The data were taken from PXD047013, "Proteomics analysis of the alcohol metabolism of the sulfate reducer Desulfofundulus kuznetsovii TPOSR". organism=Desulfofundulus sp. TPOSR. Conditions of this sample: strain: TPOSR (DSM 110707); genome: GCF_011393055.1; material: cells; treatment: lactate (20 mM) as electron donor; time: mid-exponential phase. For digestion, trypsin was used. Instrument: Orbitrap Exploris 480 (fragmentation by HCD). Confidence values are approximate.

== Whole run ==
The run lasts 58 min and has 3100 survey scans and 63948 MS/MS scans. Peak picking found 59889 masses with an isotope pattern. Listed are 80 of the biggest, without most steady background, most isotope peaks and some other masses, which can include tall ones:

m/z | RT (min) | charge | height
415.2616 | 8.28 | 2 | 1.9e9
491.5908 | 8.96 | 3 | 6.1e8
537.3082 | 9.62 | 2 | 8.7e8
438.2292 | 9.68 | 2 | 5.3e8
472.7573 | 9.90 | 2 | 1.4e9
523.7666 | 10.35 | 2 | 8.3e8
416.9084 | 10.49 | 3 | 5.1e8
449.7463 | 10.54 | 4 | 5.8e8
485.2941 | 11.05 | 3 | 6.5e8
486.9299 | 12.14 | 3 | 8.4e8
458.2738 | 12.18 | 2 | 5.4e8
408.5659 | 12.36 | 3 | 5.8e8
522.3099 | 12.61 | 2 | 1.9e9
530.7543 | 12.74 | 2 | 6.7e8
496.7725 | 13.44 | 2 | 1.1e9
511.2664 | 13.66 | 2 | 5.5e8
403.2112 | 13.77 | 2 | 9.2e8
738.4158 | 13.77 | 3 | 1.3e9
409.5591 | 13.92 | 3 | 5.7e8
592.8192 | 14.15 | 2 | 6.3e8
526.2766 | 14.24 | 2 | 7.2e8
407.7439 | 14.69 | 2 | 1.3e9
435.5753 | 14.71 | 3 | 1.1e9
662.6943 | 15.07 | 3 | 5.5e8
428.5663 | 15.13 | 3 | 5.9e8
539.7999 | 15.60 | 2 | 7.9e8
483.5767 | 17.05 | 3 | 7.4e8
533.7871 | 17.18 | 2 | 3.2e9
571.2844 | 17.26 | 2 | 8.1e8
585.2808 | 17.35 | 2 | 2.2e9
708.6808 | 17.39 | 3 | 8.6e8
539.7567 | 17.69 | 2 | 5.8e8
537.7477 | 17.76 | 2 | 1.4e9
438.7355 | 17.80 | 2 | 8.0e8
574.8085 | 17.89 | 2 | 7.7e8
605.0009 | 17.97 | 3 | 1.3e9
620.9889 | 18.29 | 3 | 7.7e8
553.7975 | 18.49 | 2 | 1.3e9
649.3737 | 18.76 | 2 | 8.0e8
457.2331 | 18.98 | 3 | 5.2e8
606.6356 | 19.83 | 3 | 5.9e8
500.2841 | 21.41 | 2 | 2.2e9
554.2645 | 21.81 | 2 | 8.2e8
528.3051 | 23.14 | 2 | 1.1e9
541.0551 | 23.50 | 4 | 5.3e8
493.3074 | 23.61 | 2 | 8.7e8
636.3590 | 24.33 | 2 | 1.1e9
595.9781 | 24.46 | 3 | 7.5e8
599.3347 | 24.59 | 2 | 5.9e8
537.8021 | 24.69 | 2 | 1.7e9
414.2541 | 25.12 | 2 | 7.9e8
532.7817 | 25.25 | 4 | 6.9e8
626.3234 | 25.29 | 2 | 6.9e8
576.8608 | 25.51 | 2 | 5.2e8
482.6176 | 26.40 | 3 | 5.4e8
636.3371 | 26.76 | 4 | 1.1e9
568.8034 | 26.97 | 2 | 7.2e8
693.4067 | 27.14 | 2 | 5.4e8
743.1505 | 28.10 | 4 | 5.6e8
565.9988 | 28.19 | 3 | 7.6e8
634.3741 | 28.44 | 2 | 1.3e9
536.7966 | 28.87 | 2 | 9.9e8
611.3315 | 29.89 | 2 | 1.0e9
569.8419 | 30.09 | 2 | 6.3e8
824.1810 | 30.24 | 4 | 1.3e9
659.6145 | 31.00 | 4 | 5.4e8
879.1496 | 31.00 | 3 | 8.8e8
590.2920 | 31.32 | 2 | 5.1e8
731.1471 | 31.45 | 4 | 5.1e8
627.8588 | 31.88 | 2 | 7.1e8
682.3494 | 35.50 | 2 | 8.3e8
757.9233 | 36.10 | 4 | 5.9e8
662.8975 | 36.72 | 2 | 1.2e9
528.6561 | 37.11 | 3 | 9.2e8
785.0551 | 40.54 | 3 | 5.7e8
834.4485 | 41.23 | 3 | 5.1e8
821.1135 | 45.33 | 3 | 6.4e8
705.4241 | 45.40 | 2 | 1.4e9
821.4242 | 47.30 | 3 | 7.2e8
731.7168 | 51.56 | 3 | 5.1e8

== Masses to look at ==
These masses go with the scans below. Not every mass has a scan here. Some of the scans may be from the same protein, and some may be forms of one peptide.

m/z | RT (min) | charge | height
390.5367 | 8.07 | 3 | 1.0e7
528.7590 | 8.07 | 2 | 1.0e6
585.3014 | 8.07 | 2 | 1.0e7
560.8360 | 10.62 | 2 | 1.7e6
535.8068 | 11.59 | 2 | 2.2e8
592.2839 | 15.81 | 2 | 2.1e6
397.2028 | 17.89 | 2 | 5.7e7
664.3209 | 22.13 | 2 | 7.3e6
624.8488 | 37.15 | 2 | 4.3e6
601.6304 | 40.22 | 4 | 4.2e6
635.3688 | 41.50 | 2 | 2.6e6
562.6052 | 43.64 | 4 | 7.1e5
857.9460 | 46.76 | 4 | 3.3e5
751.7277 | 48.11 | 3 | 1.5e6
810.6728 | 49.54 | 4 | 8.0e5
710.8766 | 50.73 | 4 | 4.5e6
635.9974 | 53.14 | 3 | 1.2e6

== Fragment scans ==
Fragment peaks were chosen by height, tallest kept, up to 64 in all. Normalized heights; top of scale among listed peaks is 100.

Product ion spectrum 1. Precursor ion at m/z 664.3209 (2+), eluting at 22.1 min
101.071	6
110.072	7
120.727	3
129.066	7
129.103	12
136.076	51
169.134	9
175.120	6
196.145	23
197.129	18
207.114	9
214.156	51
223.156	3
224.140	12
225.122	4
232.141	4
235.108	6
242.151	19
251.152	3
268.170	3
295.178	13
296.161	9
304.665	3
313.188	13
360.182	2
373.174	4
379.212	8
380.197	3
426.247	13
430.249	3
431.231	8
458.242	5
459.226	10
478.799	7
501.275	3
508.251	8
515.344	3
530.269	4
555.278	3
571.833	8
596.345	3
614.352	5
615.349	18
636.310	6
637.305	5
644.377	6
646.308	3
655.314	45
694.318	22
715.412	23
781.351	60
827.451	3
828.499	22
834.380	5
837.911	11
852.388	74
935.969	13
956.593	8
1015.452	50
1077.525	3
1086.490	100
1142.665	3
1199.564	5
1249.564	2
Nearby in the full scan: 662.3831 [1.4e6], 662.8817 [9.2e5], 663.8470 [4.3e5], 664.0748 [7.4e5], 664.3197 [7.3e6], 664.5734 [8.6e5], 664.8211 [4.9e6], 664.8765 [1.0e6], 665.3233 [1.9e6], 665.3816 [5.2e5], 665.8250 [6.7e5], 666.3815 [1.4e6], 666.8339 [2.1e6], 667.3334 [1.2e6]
Annotation: 175.120: y1 +R | 232.141: y2 +G | 379.212: y3 +F | 508.251: y4 +E | 694.318: y6 +GE | 781.351: y7 +S | 852.388: y8 +A | 1015.452: y9 +Y | 1086.490: y10 +A | 1199.564: y11 +I | 242.151: b2 +QI | 313.188: b3 +A | 834.380: y8-H2O | 224.140: b2-H2O | 225.122: b2-NH3 | 295.178: b3-H2O | 296.161: b3-NH3 | 458.242: b4-H2O | 459.226: b4-NH3 | 101.071: a1 | 214.156: a2 | 655.314: prec-H2O(2+) | 207.114: AY-CO internal | 235.108: AY internal | 136.076: immonium Y
Proposed peptide: QIAYASGEEFGR
Conf.: 0.99
From: Nuclease SbcCD subunit C (GFC01_08195, A0A6N7IQG0, Desulfofundulus thermobenzoicus)

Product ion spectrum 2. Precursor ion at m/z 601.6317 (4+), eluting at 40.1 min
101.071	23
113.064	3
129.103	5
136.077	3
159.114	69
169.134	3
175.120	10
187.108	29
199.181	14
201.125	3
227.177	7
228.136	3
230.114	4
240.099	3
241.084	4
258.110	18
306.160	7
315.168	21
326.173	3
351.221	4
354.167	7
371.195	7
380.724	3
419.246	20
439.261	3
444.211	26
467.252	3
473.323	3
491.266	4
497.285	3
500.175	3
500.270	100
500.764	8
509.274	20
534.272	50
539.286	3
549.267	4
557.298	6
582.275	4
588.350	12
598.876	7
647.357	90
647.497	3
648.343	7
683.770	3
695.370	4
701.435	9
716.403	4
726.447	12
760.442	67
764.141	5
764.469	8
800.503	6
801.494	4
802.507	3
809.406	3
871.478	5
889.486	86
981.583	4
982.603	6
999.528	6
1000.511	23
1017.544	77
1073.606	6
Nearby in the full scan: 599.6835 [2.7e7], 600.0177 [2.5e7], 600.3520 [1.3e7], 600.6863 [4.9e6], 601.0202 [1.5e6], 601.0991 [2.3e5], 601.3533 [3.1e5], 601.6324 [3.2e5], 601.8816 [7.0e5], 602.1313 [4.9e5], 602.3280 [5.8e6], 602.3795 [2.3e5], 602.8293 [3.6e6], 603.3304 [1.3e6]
Annotation: 175.120: y1 +R | 473.323: y4 +AVK | 588.350: y5 +D | 701.435: y6 +L | 351.221: y6(2+) | 800.503: y7 +V | 598.876: y11(2+) | 726.447: y19(3+) | 764.141: y20(3+) +L | 227.177: b2 +LL | 802.507: b14(2+) | 199.181: a2 | 764.469: y20(3+) M+1
Proposed peptide: LLEFLRPLPKPVTVVLDAVKR
Conf.: 0.90
From: Nuclease SbcCD subunit C (GFC01_08195, A0A6N7IQG0, Desulfofundulus thermobenzoicus)

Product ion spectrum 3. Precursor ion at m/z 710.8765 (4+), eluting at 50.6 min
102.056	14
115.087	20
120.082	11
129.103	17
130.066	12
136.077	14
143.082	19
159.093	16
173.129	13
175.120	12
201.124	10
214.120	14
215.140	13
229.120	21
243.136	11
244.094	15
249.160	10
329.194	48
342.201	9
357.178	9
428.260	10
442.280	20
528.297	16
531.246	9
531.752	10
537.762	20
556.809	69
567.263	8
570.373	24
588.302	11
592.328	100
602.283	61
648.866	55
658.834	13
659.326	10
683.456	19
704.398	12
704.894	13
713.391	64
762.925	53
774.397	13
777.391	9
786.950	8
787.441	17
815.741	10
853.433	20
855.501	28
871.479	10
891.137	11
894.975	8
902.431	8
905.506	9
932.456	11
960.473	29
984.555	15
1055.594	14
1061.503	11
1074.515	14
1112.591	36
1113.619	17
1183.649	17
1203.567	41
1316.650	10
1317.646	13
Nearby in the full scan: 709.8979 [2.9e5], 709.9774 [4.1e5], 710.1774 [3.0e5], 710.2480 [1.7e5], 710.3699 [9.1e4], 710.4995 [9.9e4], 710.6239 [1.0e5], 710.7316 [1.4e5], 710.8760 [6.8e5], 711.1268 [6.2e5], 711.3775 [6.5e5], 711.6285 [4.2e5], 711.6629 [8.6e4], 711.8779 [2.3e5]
Annotation: 175.120: y1 +R | 329.194: y3 +PG | 442.280: y4 +L | 570.373: y5 +K | 683.456: y6 +I | 855.501: y8 +GD | 428.260: y8(2+) | 984.555: y9 +E | 1055.594: y10 +A | 528.297: y10(2+) | 1112.591: y11 +G | 556.809: y11(2+) | 1183.649: y12 +A | 592.328: y12(2+) | 648.866: y13(2+) +I | 713.391: y14(2+) +E | 762.925: y15(2+) +V | 143.082: b2 +AA | 214.120: b3 +A | 774.397: b8 | 960.473: b9 +W | 1074.515: b10 +N | 537.762: b10(2+) | 1203.567: b11 +E | 602.283: b11(2+) | 1316.650: b12 +L | 658.834: b12(2+) | 115.087: a2 | 201.124: VE-CO internal | 215.140: EL-CO internal | 229.120: VE internal | 243.136: EL internal | 244.094: NE internal | 342.201: ELV internal | 357.178: NEL internal | 102.056: immonium E | 120.082: immonium F | 159.093: immonium W | 1317.646: b12 M+1
Proposed peptide: AAAAFRDAWNELVEIAGAEGDIKLPGR
Conf.: 0.99
From: Nuclease SbcCD subunit C (GFC01_08195, A0A6N7IQG0, Desulfofundulus thermobenzoicus)

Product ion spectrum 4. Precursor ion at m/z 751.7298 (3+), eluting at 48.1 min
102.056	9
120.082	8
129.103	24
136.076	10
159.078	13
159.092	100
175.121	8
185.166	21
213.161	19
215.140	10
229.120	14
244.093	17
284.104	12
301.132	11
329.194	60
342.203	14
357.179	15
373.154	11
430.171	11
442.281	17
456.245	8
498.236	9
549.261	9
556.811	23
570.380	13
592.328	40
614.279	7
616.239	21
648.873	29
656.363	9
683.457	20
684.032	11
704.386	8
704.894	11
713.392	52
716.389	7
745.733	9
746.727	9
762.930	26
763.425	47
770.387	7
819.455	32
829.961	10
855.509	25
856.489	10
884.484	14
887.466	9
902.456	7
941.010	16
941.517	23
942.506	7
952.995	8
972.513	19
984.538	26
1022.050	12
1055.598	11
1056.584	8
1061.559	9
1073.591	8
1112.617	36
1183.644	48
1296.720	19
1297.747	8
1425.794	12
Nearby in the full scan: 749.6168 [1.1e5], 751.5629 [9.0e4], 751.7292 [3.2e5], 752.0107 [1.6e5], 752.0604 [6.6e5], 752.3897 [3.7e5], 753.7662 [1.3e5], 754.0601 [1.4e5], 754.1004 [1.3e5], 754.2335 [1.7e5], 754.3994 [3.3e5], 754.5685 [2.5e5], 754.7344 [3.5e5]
Against scan 3, this peptide measures about 587.31 Da lighter. The peaks in common include that scan's y9, y10, y11(2+), y12, y12(2+), y13(2+), y14(2+) and y15(2+). Moved by the same mass: that scan's b9 to 373.154 (b3 here).
Annotation: 175.121: y1 +R | 329.194: y3 +PG | 442.281: y4 +L | 570.380: y5 +K | 683.457: y6 +I | 855.509: y8 +GD | 984.538: y9 +E | 1055.598: y10 +A | 1112.617: y11 +G | 556.811: y11(2+) | 1183.644: y12 +A | 592.328: y12(2+) | 1296.720: y13 +I | 648.873: y13(2+) | 1425.794: y14 +E | 713.392: y14(2+) | 762.930: y15(2+) +V | 819.455: y16(2+) +L | 941.010: y18(2+) +NE | 373.154: b3 +DAW | 616.239: b5 +NE | 704.386: y14-H2O(2+) | 159.078: a2 | 745.733: prec-H2O(3+) | 185.166: LV-CO internal | 213.161: LV internal | 229.120: VE internal | 244.093: NE internal | 301.132: WN internal | 342.203: ELV internal | 357.179: NEL internal | 430.171: WNE internal | 456.245: NELV internal | 102.056: immonium E | 159.092: immonium W | 704.894: y14-H2O(2+) M+1 | 763.425: y15(2+) M+1 | 941.517: y18(2+) M+1
Proposed peptide: DAWNELVEIAGAEGDIKLPGR
Conf.: 0.90
From: Nuclease SbcCD subunit C (GFC01_08195, A0A6N7IQG0, Desulfofundulus thermobenzoicus)

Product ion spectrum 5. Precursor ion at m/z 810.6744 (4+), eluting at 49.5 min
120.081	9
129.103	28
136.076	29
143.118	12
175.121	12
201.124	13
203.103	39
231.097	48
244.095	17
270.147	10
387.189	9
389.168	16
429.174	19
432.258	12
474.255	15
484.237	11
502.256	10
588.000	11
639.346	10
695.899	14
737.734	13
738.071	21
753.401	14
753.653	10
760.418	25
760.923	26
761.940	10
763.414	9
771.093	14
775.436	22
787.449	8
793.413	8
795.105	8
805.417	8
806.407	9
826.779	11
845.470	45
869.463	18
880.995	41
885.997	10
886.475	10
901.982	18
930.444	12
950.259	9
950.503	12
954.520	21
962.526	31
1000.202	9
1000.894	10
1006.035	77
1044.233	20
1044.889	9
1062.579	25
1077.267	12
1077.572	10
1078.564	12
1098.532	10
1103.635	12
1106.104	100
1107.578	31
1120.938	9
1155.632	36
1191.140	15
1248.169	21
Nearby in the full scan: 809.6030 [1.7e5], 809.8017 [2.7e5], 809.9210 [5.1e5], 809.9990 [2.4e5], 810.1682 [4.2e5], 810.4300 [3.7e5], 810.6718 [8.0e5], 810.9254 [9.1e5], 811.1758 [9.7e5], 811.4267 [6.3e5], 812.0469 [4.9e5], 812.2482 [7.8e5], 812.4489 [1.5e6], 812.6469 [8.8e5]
Annotation: 175.121: y1 +R | 432.258: y4 +LSG | 950.503: y8 | 1078.564: y9 +Q | 639.346: y11(2+) +AK | 695.899: y12(2+) +L | 760.418: y13(2+) +E | 845.470: y15(2+) +AV | 880.995: y16(2+) +A | 962.526: y17(2+) +Y | 1006.035: y18(2+) +S | 1062.579: y19(2+) +I | 1106.104: y20(2+) +S | 737.734: y20(3+) | 1155.632: y21(2+) +V | 1191.140: y22(2+) +A | 1248.169: y23(2+) +N | 231.097: b2 +TE | 389.168: b4 +TG | 502.256: b5 +I | 805.417: y7-NH3 | 484.237: b5-H2O | 203.103: a2 | 474.255: a5 | 806.407: prec-NH3(4+) | 201.124: SI internal | 244.095: DQ internal | 387.189: TGID internal | 429.174: DQNA internal | 120.081: immonium F | 136.076: immonium Y | 738.071: y20(3+) M+1 | 760.923: y13(2+) M+1
Proposed peptide: TETGIDQNAVSISYAAVELAKQQFKDLSGR
Conf.: 0.99
From: Glutamyl-tRNA reductase (hemA, A0A1M6L6Y1, Desulfofundulus thermosubterraneus)

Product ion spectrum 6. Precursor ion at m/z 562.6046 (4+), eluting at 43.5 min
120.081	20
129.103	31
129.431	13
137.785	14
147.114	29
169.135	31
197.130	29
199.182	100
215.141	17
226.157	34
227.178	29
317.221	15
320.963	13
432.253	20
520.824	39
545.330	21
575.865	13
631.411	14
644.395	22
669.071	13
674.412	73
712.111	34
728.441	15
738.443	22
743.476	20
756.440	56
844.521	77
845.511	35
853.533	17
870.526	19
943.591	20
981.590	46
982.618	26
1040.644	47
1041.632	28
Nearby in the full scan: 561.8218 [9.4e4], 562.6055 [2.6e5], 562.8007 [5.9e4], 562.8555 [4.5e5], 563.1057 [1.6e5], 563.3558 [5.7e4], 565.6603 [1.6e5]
Against scan 2, this peptide measures about 156.11 Da lighter. Shared peaks include scan 2's b2. Shifted by that mass, divided by the ion's charge: scan 2's y4 to 317.221 (y3 here), y5 to 432.253 (y4 here), y6 to 545.330 (y5 here), y7 to 644.395 (y6 here), y11(2+) to 520.824 (y10(2+) here).
Annotation: 147.114: y1 +K | 317.221: y3 +AV | 432.253: y4 +D | 545.330: y5 +L | 644.395: y6 +V | 743.476: y7 +V | 844.521: y8 +T | 943.591: y9 +V | 1040.644: y10 +P | 520.824: y10(2+) | 631.411: y17(3+) | 674.412: y18(3+) +E | 712.111: y19(3+) +L | 227.178: b2 +LL | 982.618: b8 | 129.103: y1-H2O | 575.865: y11-H2O(2+) | 199.182: a2 | 169.135: PV-CO internal | 197.130: PV internal | 226.157: PK internal | 120.081: immonium F
Proposed peptide: LLEFLRPLPKPVTVVLDAVK
Conf.: 0.99
From: Nuclease SbcCD subunit C (GFC01_08195, A0A6N7IQG0, Desulfofundulus thermobenzoicus)

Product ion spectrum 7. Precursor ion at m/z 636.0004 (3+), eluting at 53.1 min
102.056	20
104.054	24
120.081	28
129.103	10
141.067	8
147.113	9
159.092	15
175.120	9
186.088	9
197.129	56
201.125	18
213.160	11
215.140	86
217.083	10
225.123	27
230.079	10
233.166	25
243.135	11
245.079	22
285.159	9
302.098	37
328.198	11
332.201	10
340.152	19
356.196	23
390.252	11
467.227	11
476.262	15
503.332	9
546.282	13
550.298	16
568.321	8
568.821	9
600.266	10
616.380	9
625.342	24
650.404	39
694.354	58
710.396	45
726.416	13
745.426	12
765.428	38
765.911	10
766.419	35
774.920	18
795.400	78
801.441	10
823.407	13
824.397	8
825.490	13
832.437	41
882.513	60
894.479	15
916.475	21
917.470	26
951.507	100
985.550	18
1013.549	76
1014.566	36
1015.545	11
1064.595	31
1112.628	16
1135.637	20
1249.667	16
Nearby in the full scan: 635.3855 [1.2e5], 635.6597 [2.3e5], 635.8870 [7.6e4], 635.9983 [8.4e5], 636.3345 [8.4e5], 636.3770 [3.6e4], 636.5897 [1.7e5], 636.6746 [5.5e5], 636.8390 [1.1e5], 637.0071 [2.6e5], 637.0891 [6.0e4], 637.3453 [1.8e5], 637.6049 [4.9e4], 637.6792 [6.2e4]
Annotation: 147.113: y1 +K | 390.252: y3 +SR | 503.332: y4 +L | 650.404: y5 +F | 765.428: y6 +D | 951.507: y7 +W | 476.262: y7(2+) | 1064.595: y8 +I | 1135.637: y9 +A | 568.321: y9(2+) | 1249.667: y10 +N | 625.342: y10(2+) | 710.396: y12(2+) +GL | 774.920: y13(2+) +E | 832.437: y14(2+) +D | 243.135: b2 +EL | 129.103: y1-H2O | 765.911: y13-H2O(2+) | 766.419: y13-NH3(2+) | 225.123: b2-H2O | 340.152: b3-H2O | 824.397: b8-H2O | 102.056: a1 | 215.140: a2 | 186.088: NA internal | 201.125: LS internal | 217.083: DE-CO internal | 245.079: DE internal | 285.159: GLN internal | 302.098: DEG internal | 356.196: GLNA internal | 120.081: immonium F | 159.092: immonium W | 568.821: y9(2+) M+1
Proposed peptide: ELDEGLNAIWDFLSRK
Conf.: 0.99
From: Glutamyl-tRNA reductase (hemA, A0A1M6L6Y1, Desulfofundulus thermosubterraneus)
Probably mixed in: GGDDTLFALVDGVVSFHR, charge 3, m/z 635.66; its peaks: 175.120: y1 | 230.079: b3 | 546.282: y4 | 801.441: y7 | 916.475: y8 | 1015.545: y9

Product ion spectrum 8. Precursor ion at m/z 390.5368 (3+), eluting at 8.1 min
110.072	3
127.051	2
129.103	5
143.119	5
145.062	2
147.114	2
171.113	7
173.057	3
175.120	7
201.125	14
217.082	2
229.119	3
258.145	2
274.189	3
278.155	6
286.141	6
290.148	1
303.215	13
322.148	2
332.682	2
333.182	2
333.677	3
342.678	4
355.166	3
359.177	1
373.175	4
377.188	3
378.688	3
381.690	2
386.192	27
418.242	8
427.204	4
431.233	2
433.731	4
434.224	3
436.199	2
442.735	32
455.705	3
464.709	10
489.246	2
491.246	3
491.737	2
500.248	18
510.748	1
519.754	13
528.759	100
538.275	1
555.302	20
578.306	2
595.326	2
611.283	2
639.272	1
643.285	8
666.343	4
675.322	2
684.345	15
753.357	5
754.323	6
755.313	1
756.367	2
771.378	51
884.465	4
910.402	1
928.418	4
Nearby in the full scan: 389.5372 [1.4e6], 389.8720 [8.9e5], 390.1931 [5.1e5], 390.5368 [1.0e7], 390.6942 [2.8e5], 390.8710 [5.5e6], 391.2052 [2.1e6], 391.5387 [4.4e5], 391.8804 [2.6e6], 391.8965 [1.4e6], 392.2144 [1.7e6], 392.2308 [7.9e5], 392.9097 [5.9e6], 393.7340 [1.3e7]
Annotation: 147.114: y1 +K | 303.215: y2 +R | 418.242: y3 +D | 555.302: y4 +H | 278.155: y4(2+) | 684.345: y5 +E | 342.678: y5(2+) | 771.378: y6 +S | 386.192: y6(2+) | 884.465: y7 +I | 442.735: y7(2+) | 500.248: y8(2+) +D | 528.759: y9(2+) +G | 171.113: b2 +LG | 286.141: b3 +D | 129.103: y1-H2O | 538.275: y4-NH3 | 377.188: y6-H2O(2+) | 433.731: y7-H2O(2+) | 434.224: y7-NH3(2+) | 491.246: y8-H2O(2+) | 491.737: y8-NH3(2+) | 519.754: y9-H2O(2+) | 143.119: a2 | 258.145: a3 | 145.062: GD-CO internal | 173.057: GD internal | 201.125: IS internal | 217.082: SE internal | 229.119: DI internal | 373.175: GDIS internal | 110.072: immonium H
Proposed peptide: LGDISEHDRK
Conf.: 0.99
From: Glutamyl-tRNA reductase (hemA, A0A1M6L6Y1, Desulfofundulus thermosubterraneus)

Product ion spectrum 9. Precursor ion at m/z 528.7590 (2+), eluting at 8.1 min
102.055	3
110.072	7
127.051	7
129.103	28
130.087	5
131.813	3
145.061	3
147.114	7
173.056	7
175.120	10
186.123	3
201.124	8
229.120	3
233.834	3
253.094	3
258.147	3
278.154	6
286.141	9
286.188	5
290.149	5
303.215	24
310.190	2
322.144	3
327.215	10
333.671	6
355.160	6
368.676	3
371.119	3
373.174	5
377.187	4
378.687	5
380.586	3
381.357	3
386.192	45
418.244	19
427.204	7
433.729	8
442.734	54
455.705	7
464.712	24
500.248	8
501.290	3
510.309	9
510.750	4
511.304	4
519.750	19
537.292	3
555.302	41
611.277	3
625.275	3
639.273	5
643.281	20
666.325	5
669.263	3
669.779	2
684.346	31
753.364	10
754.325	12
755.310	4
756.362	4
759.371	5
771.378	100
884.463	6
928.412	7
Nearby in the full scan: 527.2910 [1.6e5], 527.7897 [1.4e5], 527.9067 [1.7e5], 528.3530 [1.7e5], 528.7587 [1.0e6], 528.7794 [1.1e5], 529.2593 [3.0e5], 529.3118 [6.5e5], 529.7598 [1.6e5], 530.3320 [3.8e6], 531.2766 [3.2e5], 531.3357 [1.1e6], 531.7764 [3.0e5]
Relative to scan 8, the neutral mass is about 113.09 Da lighter. The two peak together, so the shorter may have broken off the longer in the ion source. Shared peaks include scan 8's y4, y4(2+), y5, y6, y6(2+), y7, y7(2+) and y8(2+). Moved by the same mass: that scan's b3 to 173.056 (b2 here).
Annotation: 147.114: y1 +K | 303.215: y2 +R | 418.244: y3 +D | 555.302: y4 +H | 278.154: y4(2+) | 684.346: y5 +E | 771.378: y6 +S | 386.192: y6(2+) | 884.463: y7 +I | 442.734: y7(2+) | 500.248: y8(2+) +D | 173.056: b2 +GD | 286.141: b3 +I | 373.174: b4 +S | 639.273: b6 +EH | 455.705: b8(2+) +DR | 129.103: y1-H2O | 130.087: y1-NH3 | 286.188: y2-NH3 | 537.292: y4-H2O | 333.671: y5-H2O(2+) | 753.364: y6-H2O | 377.187: y6-H2O(2+) | 433.729: y7-H2O(2+) | 355.160: b4-H2O | 145.061: a2 | 258.147: a3 | 611.277: a6 | 519.750: prec-H2O(2+) | 201.124: IS internal | 229.120: DI internal | 253.094: HD internal | 102.055: immonium E | 110.072: immonium H
Proposed peptide: GDISEHDRK
Conf.: 0.99
From: Glutamyl-tRNA reductase (hemA, A0A1M6L6Y1, Desulfofundulus thermosubterraneus)

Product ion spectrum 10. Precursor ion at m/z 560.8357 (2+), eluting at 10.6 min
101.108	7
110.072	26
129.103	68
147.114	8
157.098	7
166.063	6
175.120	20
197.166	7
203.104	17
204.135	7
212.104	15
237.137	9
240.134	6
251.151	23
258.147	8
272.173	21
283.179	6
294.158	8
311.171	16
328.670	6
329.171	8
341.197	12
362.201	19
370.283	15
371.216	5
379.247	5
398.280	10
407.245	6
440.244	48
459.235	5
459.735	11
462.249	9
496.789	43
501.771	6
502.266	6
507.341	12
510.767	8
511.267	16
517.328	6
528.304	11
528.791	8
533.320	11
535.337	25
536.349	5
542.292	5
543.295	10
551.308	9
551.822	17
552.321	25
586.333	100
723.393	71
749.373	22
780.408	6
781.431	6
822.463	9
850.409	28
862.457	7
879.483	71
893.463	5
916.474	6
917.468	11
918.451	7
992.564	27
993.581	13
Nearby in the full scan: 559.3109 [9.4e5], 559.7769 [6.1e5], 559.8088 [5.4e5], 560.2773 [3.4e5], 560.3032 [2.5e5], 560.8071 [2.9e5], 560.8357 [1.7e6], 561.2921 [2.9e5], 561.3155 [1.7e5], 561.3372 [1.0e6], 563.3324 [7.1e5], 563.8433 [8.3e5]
Annotation: 175.120: y1 +R | 586.333: y5 | 723.393: y6 +H | 362.201: y6(2+) | 822.463: y7 +V | 879.483: y8 +G | 440.244: y8(2+) | 992.564: y9 +L | 496.789: y9(2+) | 398.280: b4 | 535.337: b5 +H | 862.457: y8-NH3 | 517.328: b5-H2O | 101.108: a1 | 370.283: a4 | 507.341: a5 | 552.321: prec-NH3(2+) | 129.103: GV-CO internal | 157.098: GV internal | 212.104: PN internal | 237.137: VH internal | 294.158: GVH internal | 407.245: LGVH internal | 110.072: immonium H
Proposed peptide: KLGVHPNSLR
Conf.: 0.99
From: MerR family DNA-binding transcriptional regulator (GFC01_09980, A0A6N7IR93, Desulfofundulus thermobenzoicus)

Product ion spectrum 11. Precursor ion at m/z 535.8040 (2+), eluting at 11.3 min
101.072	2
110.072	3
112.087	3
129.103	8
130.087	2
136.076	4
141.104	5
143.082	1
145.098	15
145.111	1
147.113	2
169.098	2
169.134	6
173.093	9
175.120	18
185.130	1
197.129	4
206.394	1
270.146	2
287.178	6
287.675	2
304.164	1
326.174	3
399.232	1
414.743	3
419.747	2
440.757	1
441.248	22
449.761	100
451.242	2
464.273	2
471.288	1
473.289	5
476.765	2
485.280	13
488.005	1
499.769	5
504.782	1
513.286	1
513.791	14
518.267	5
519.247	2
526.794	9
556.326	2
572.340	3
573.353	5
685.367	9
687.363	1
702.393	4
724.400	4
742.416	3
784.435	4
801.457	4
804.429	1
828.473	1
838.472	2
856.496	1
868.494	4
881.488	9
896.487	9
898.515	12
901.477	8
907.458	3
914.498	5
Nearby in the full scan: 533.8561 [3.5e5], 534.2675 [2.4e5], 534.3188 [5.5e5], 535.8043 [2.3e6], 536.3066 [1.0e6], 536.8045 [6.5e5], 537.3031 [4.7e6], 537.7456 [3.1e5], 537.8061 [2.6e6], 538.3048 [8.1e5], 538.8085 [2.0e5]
Annotation: 175.120: y1 +R | 304.164: y2 +E | 573.353: y4 +IR | 287.178: y4(2+) | 702.393: y5 +E | 801.457: y6 +V | 898.515: y7 +P | 449.761: y7(2+) | 485.280: y8(2+) +A | 173.093: b2 +TA | 270.146: b3 +P | 896.487: b8 | 556.326: y4-NH3 | 685.367: y5-NH3 | 784.435: y6-NH3 | 881.488: y7-NH3 | 440.757: y7-H2O(2+) | 441.248: y7-NH3(2+) | 476.765: y8-NH3(2+) | 145.098: a2 | 868.494: a8 | 526.794: prec-H2O(2+) | 141.104: AP-CO internal | 169.098: AP internal | 169.134: PV-CO internal | 197.129: PV internal | 326.174: PVE internal | 724.400: PVEIRE internal | 112.087: immonium R-NH3
Proposed peptide: TAPVEIRER
Conf.: 0.99
From: Glutamyl-tRNA reductase (hemA, A0A1M6L6Y1, Desulfofundulus thermosubterraneus)

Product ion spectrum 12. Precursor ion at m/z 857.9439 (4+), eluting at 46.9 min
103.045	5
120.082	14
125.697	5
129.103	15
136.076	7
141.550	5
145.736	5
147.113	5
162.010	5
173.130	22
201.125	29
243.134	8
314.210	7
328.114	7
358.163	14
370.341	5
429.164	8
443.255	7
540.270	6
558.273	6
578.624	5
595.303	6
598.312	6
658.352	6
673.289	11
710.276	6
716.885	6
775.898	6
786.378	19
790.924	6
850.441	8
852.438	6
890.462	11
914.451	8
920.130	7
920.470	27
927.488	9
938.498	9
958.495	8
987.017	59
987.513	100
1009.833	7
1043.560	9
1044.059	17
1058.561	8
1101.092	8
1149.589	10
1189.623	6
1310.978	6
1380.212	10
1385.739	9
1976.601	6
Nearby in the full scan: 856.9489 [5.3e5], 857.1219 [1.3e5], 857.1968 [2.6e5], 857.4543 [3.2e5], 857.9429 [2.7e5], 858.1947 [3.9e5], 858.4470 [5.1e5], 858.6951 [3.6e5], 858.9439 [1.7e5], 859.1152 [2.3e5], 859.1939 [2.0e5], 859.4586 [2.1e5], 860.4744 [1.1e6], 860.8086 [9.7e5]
Annotation: 147.113: y1 +K | 938.498: y17(2+) | 987.017: y18(2+) +P | 658.352: y18(3+) | 1043.560: y19(2+) +L | 920.130: y25(3+) | 201.125: b2 +SL | 314.210: b3 +L | 443.255: b4 +E | 558.273: b5 +D | 129.103: y1-H2O | 540.270: b5-H2O | 173.130: a2 | 328.114: PDD internal | 358.163: LED internal | 429.164: PDDT internal | 673.289: PDDTML internal | 987.513: y18(2+) M+1 | 1044.059: y19(2+) M+1
Proposed peptide: SLLEDLPDDTMLLPPHAWPAEEKDIAAALEK
Conf.: 0.90
From: Nuclease SbcCD subunit C (GFC01_08195, A0A6N7IQG0, Desulfofundulus thermobenzoicus)

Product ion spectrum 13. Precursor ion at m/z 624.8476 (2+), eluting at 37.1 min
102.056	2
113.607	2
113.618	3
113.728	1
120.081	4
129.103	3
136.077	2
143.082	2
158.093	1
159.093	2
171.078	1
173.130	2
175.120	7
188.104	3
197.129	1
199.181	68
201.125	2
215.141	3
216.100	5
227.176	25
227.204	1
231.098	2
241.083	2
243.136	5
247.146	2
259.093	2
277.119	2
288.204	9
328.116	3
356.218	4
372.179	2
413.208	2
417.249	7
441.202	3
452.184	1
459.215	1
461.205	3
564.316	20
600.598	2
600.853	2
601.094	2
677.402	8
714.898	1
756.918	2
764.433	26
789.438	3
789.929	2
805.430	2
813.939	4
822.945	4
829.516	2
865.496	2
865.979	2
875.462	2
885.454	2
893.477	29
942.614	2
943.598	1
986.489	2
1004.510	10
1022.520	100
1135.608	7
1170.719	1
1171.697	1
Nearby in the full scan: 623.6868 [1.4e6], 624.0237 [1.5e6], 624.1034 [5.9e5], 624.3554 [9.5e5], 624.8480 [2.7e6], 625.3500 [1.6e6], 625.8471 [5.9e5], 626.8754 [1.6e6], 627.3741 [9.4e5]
Annotation: 175.120: y1 +R | 288.204: y2 +L | 417.249: y3 +E | 564.316: y4 +F | 677.402: y5 +L | 764.433: y6 +S | 893.477: y7 +E | 1022.520: y8 +E | 1135.608: y9 +I | 227.176: b2 +LI | 356.218: b3 +E | 158.093: y1-NH3 | 875.462: y7-H2O | 1004.510: y8-H2O | 199.181: a2 | 173.130: SL-CO internal | 201.125: SL internal | 215.141: IE-CO internal | 231.098: EE-CO internal | 241.083: EE-H2O internal | 243.136: IE internal | 259.093: EE internal | 277.119: FE internal | 372.179: IEE internal | 102.056: immonium E | 120.081: immonium F
Proposed peptide: LIEESLFELR
Conf.: 0.99
From: Nuclease SbcCD subunit C (GFC01_08195, A0A6N7IQG0, Desulfofundulus thermobenzoicus)

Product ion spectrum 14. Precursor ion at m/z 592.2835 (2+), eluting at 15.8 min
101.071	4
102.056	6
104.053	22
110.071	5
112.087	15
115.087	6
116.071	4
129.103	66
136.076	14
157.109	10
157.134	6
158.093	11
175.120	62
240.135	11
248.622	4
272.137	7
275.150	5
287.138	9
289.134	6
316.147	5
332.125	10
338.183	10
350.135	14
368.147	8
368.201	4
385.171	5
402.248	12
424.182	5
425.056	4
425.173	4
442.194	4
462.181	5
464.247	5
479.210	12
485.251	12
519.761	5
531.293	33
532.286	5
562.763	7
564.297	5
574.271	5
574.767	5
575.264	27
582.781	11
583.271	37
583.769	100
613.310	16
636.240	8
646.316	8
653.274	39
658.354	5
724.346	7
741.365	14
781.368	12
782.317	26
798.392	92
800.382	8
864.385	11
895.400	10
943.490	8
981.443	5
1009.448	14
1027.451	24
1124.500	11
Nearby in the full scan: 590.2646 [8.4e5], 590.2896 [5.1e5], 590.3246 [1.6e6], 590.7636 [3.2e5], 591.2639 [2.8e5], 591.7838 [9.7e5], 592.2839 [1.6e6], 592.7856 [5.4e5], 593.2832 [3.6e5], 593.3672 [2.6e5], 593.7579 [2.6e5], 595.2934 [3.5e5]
Annotation: 175.120: y1 +R | 402.248: y3 +LN | 531.293: y4 +E | 646.316: y5 +D | 864.385: y7 +SM | 1027.451: y8 +Y | 653.274: b5 | 782.317: b6 +E | 895.400: b7 +L | 1009.448: b8 +N | 157.109: y1-H2O | 158.093: y1-NH3 | 272.137: y2-NH3 | 424.182: y7-NH3(2+) | 636.240: b5-NH3 | 981.443: a8 | 583.271: prec-H2O(2+) | 583.769: prec-NH3(2+) | 102.056: immonium E | 104.053: immonium M | 112.087: immonium R-NH3 | 136.076: immonium Y
Proposed peptide: RYSMDELNR
Conf.: 0.99
From: MerR family DNA-binding transcriptional regulator (GFC01_09980, A0A6N7IR93, Desulfofundulus thermobenzoicus)

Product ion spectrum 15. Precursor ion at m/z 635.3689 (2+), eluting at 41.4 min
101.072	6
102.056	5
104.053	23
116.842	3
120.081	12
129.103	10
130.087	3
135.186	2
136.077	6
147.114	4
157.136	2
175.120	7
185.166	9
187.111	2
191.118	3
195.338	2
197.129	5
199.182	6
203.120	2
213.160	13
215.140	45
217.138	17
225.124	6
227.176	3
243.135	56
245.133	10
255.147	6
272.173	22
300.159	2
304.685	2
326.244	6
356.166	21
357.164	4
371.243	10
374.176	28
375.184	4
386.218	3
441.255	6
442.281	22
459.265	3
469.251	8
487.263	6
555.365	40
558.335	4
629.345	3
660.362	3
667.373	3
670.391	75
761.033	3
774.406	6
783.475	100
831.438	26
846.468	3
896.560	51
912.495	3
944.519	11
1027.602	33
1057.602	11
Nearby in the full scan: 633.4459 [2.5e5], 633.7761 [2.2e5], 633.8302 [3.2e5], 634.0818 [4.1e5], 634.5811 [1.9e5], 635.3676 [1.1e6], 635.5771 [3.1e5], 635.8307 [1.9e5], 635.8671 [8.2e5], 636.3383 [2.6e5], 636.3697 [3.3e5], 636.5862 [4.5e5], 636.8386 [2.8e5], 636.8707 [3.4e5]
Annotation: 175.120: y1 +R | 272.173: y2 +P | 371.243: y3 +V | 442.281: y4 +A | 555.365: y5 +I | 670.391: y6 +D | 783.475: y7 +I | 896.560: y8 +I | 1027.602: y9 +M | 243.135: b2 +EL | 374.176: b3 +M | 487.263: b4 +I | 255.147: y2-NH3 | 225.124: b2-H2O | 356.166: b3-H2O | 469.251: b4-H2O | 102.056: a1 | 215.140: a2 | 459.265: a4 | 197.129: VP internal | 199.182: II-CO internal | 217.138: LM-CO internal | 227.176: II internal | 245.133: LM internal | 300.159: DIA internal | 104.053: immonium M
Proposed peptide: ELMIIDIAVPR
Conf.: 0.99
From: Glutamyl-tRNA reductase (hemA, A0A1M6L6Y1, Desulfofundulus thermosubterraneus)

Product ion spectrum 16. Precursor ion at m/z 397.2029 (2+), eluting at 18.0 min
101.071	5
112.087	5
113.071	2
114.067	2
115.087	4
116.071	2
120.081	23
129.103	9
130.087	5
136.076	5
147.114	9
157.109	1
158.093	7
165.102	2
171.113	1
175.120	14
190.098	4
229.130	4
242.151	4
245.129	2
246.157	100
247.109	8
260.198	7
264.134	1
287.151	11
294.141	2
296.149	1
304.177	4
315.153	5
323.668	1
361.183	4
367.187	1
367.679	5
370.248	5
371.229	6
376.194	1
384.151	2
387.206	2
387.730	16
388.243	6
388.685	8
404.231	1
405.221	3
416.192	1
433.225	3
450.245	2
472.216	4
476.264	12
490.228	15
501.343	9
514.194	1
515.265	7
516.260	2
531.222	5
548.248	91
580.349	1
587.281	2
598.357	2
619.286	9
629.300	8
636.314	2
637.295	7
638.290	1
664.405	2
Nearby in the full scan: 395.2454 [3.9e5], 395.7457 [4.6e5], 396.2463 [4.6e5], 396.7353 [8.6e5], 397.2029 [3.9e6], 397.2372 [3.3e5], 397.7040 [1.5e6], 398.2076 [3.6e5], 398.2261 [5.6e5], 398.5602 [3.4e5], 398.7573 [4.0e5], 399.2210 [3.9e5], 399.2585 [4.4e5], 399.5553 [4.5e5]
Annotation: no assignments
Proposed peptide: none found

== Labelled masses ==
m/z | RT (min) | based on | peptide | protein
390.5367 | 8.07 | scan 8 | LGDISEHDRK | hemA
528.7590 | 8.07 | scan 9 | GDISEHDRK | hemA
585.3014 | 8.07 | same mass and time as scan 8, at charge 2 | LGDISEHDRK | hemA
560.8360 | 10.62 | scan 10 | KLGVHPNSLR | MerR family DNA-binding transcriptional regulator (A0A6N7IR93)
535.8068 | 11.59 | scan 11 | TAPVEIRER | hemA
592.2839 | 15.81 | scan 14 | RYSMDELNR | MerR family DNA-binding transcriptional regulator (A0A6N7IR93)
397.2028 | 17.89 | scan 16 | unassigned | -
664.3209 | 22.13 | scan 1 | QIAYASGEEFGR | Nuclease SbcCD subunit C (A0A6N7IQG0)
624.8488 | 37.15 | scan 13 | LIEESLFELR | Nuclease SbcCD subunit C (A0A6N7IQG0)
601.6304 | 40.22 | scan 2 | LLEFLRPLPKPVTVVLDAVKR | Nuclease SbcCD subunit C (A0A6N7IQG0)
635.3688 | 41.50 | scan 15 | ELMIIDIAVPR | hemA
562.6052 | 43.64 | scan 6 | LLEFLRPLPKPVTVVLDAVK | Nuclease SbcCD subunit C (A0A6N7IQG0)
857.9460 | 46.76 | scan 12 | SLLEDLPDDTMLLPPHAWPAEEKDIAAALEK | Nuclease SbcCD subunit C (A0A6N7IQG0)
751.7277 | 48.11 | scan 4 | DAWNELVEIAGAEGDIKLPGR | Nuclease SbcCD subunit C (A0A6N7IQG0)
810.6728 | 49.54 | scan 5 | TETGIDQNAVSISYAAVELAKQQFKDLSGR | hemA
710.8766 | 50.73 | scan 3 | AAAAFRDAWNELVEIAGAEGDIKLPGR | Nuclease SbcCD subunit C (A0A6N7IQG0)
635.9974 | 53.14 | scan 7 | ELDEGLNAIWDFLSRK | hemA

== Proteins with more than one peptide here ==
- Scans 1, 2, 3, 4, 6, 12 and 13: 7 peptides of Nuclease SbcCD subunit C (GFC01_08195, A0A6N7IQG0, Desulfofundulus thermobenzoicus). These scans cover residues 165-185, 220-246, 297-306, 322-352 and 680-691 of its 765 residues.
- Scans 5, 7, 8, 9, 11 and 15: 6 peptides of Glutamyl-tRNA reductase (hemA, A0A1M6L6Y1, Desulfofundulus thermosubterraneus). These scans cover residues 12-20, 61-76, 154-183, 273-283 and 367-376 of its 441 residues.
- Scans 10 and 14: 2 peptides of MerR family DNA-binding transcriptional regulator (GFC01_09980, A0A6N7IR93, Desulfofundulus thermobenzoicus). These scans cover residues 12-21 and 40-48 of its 96 residues.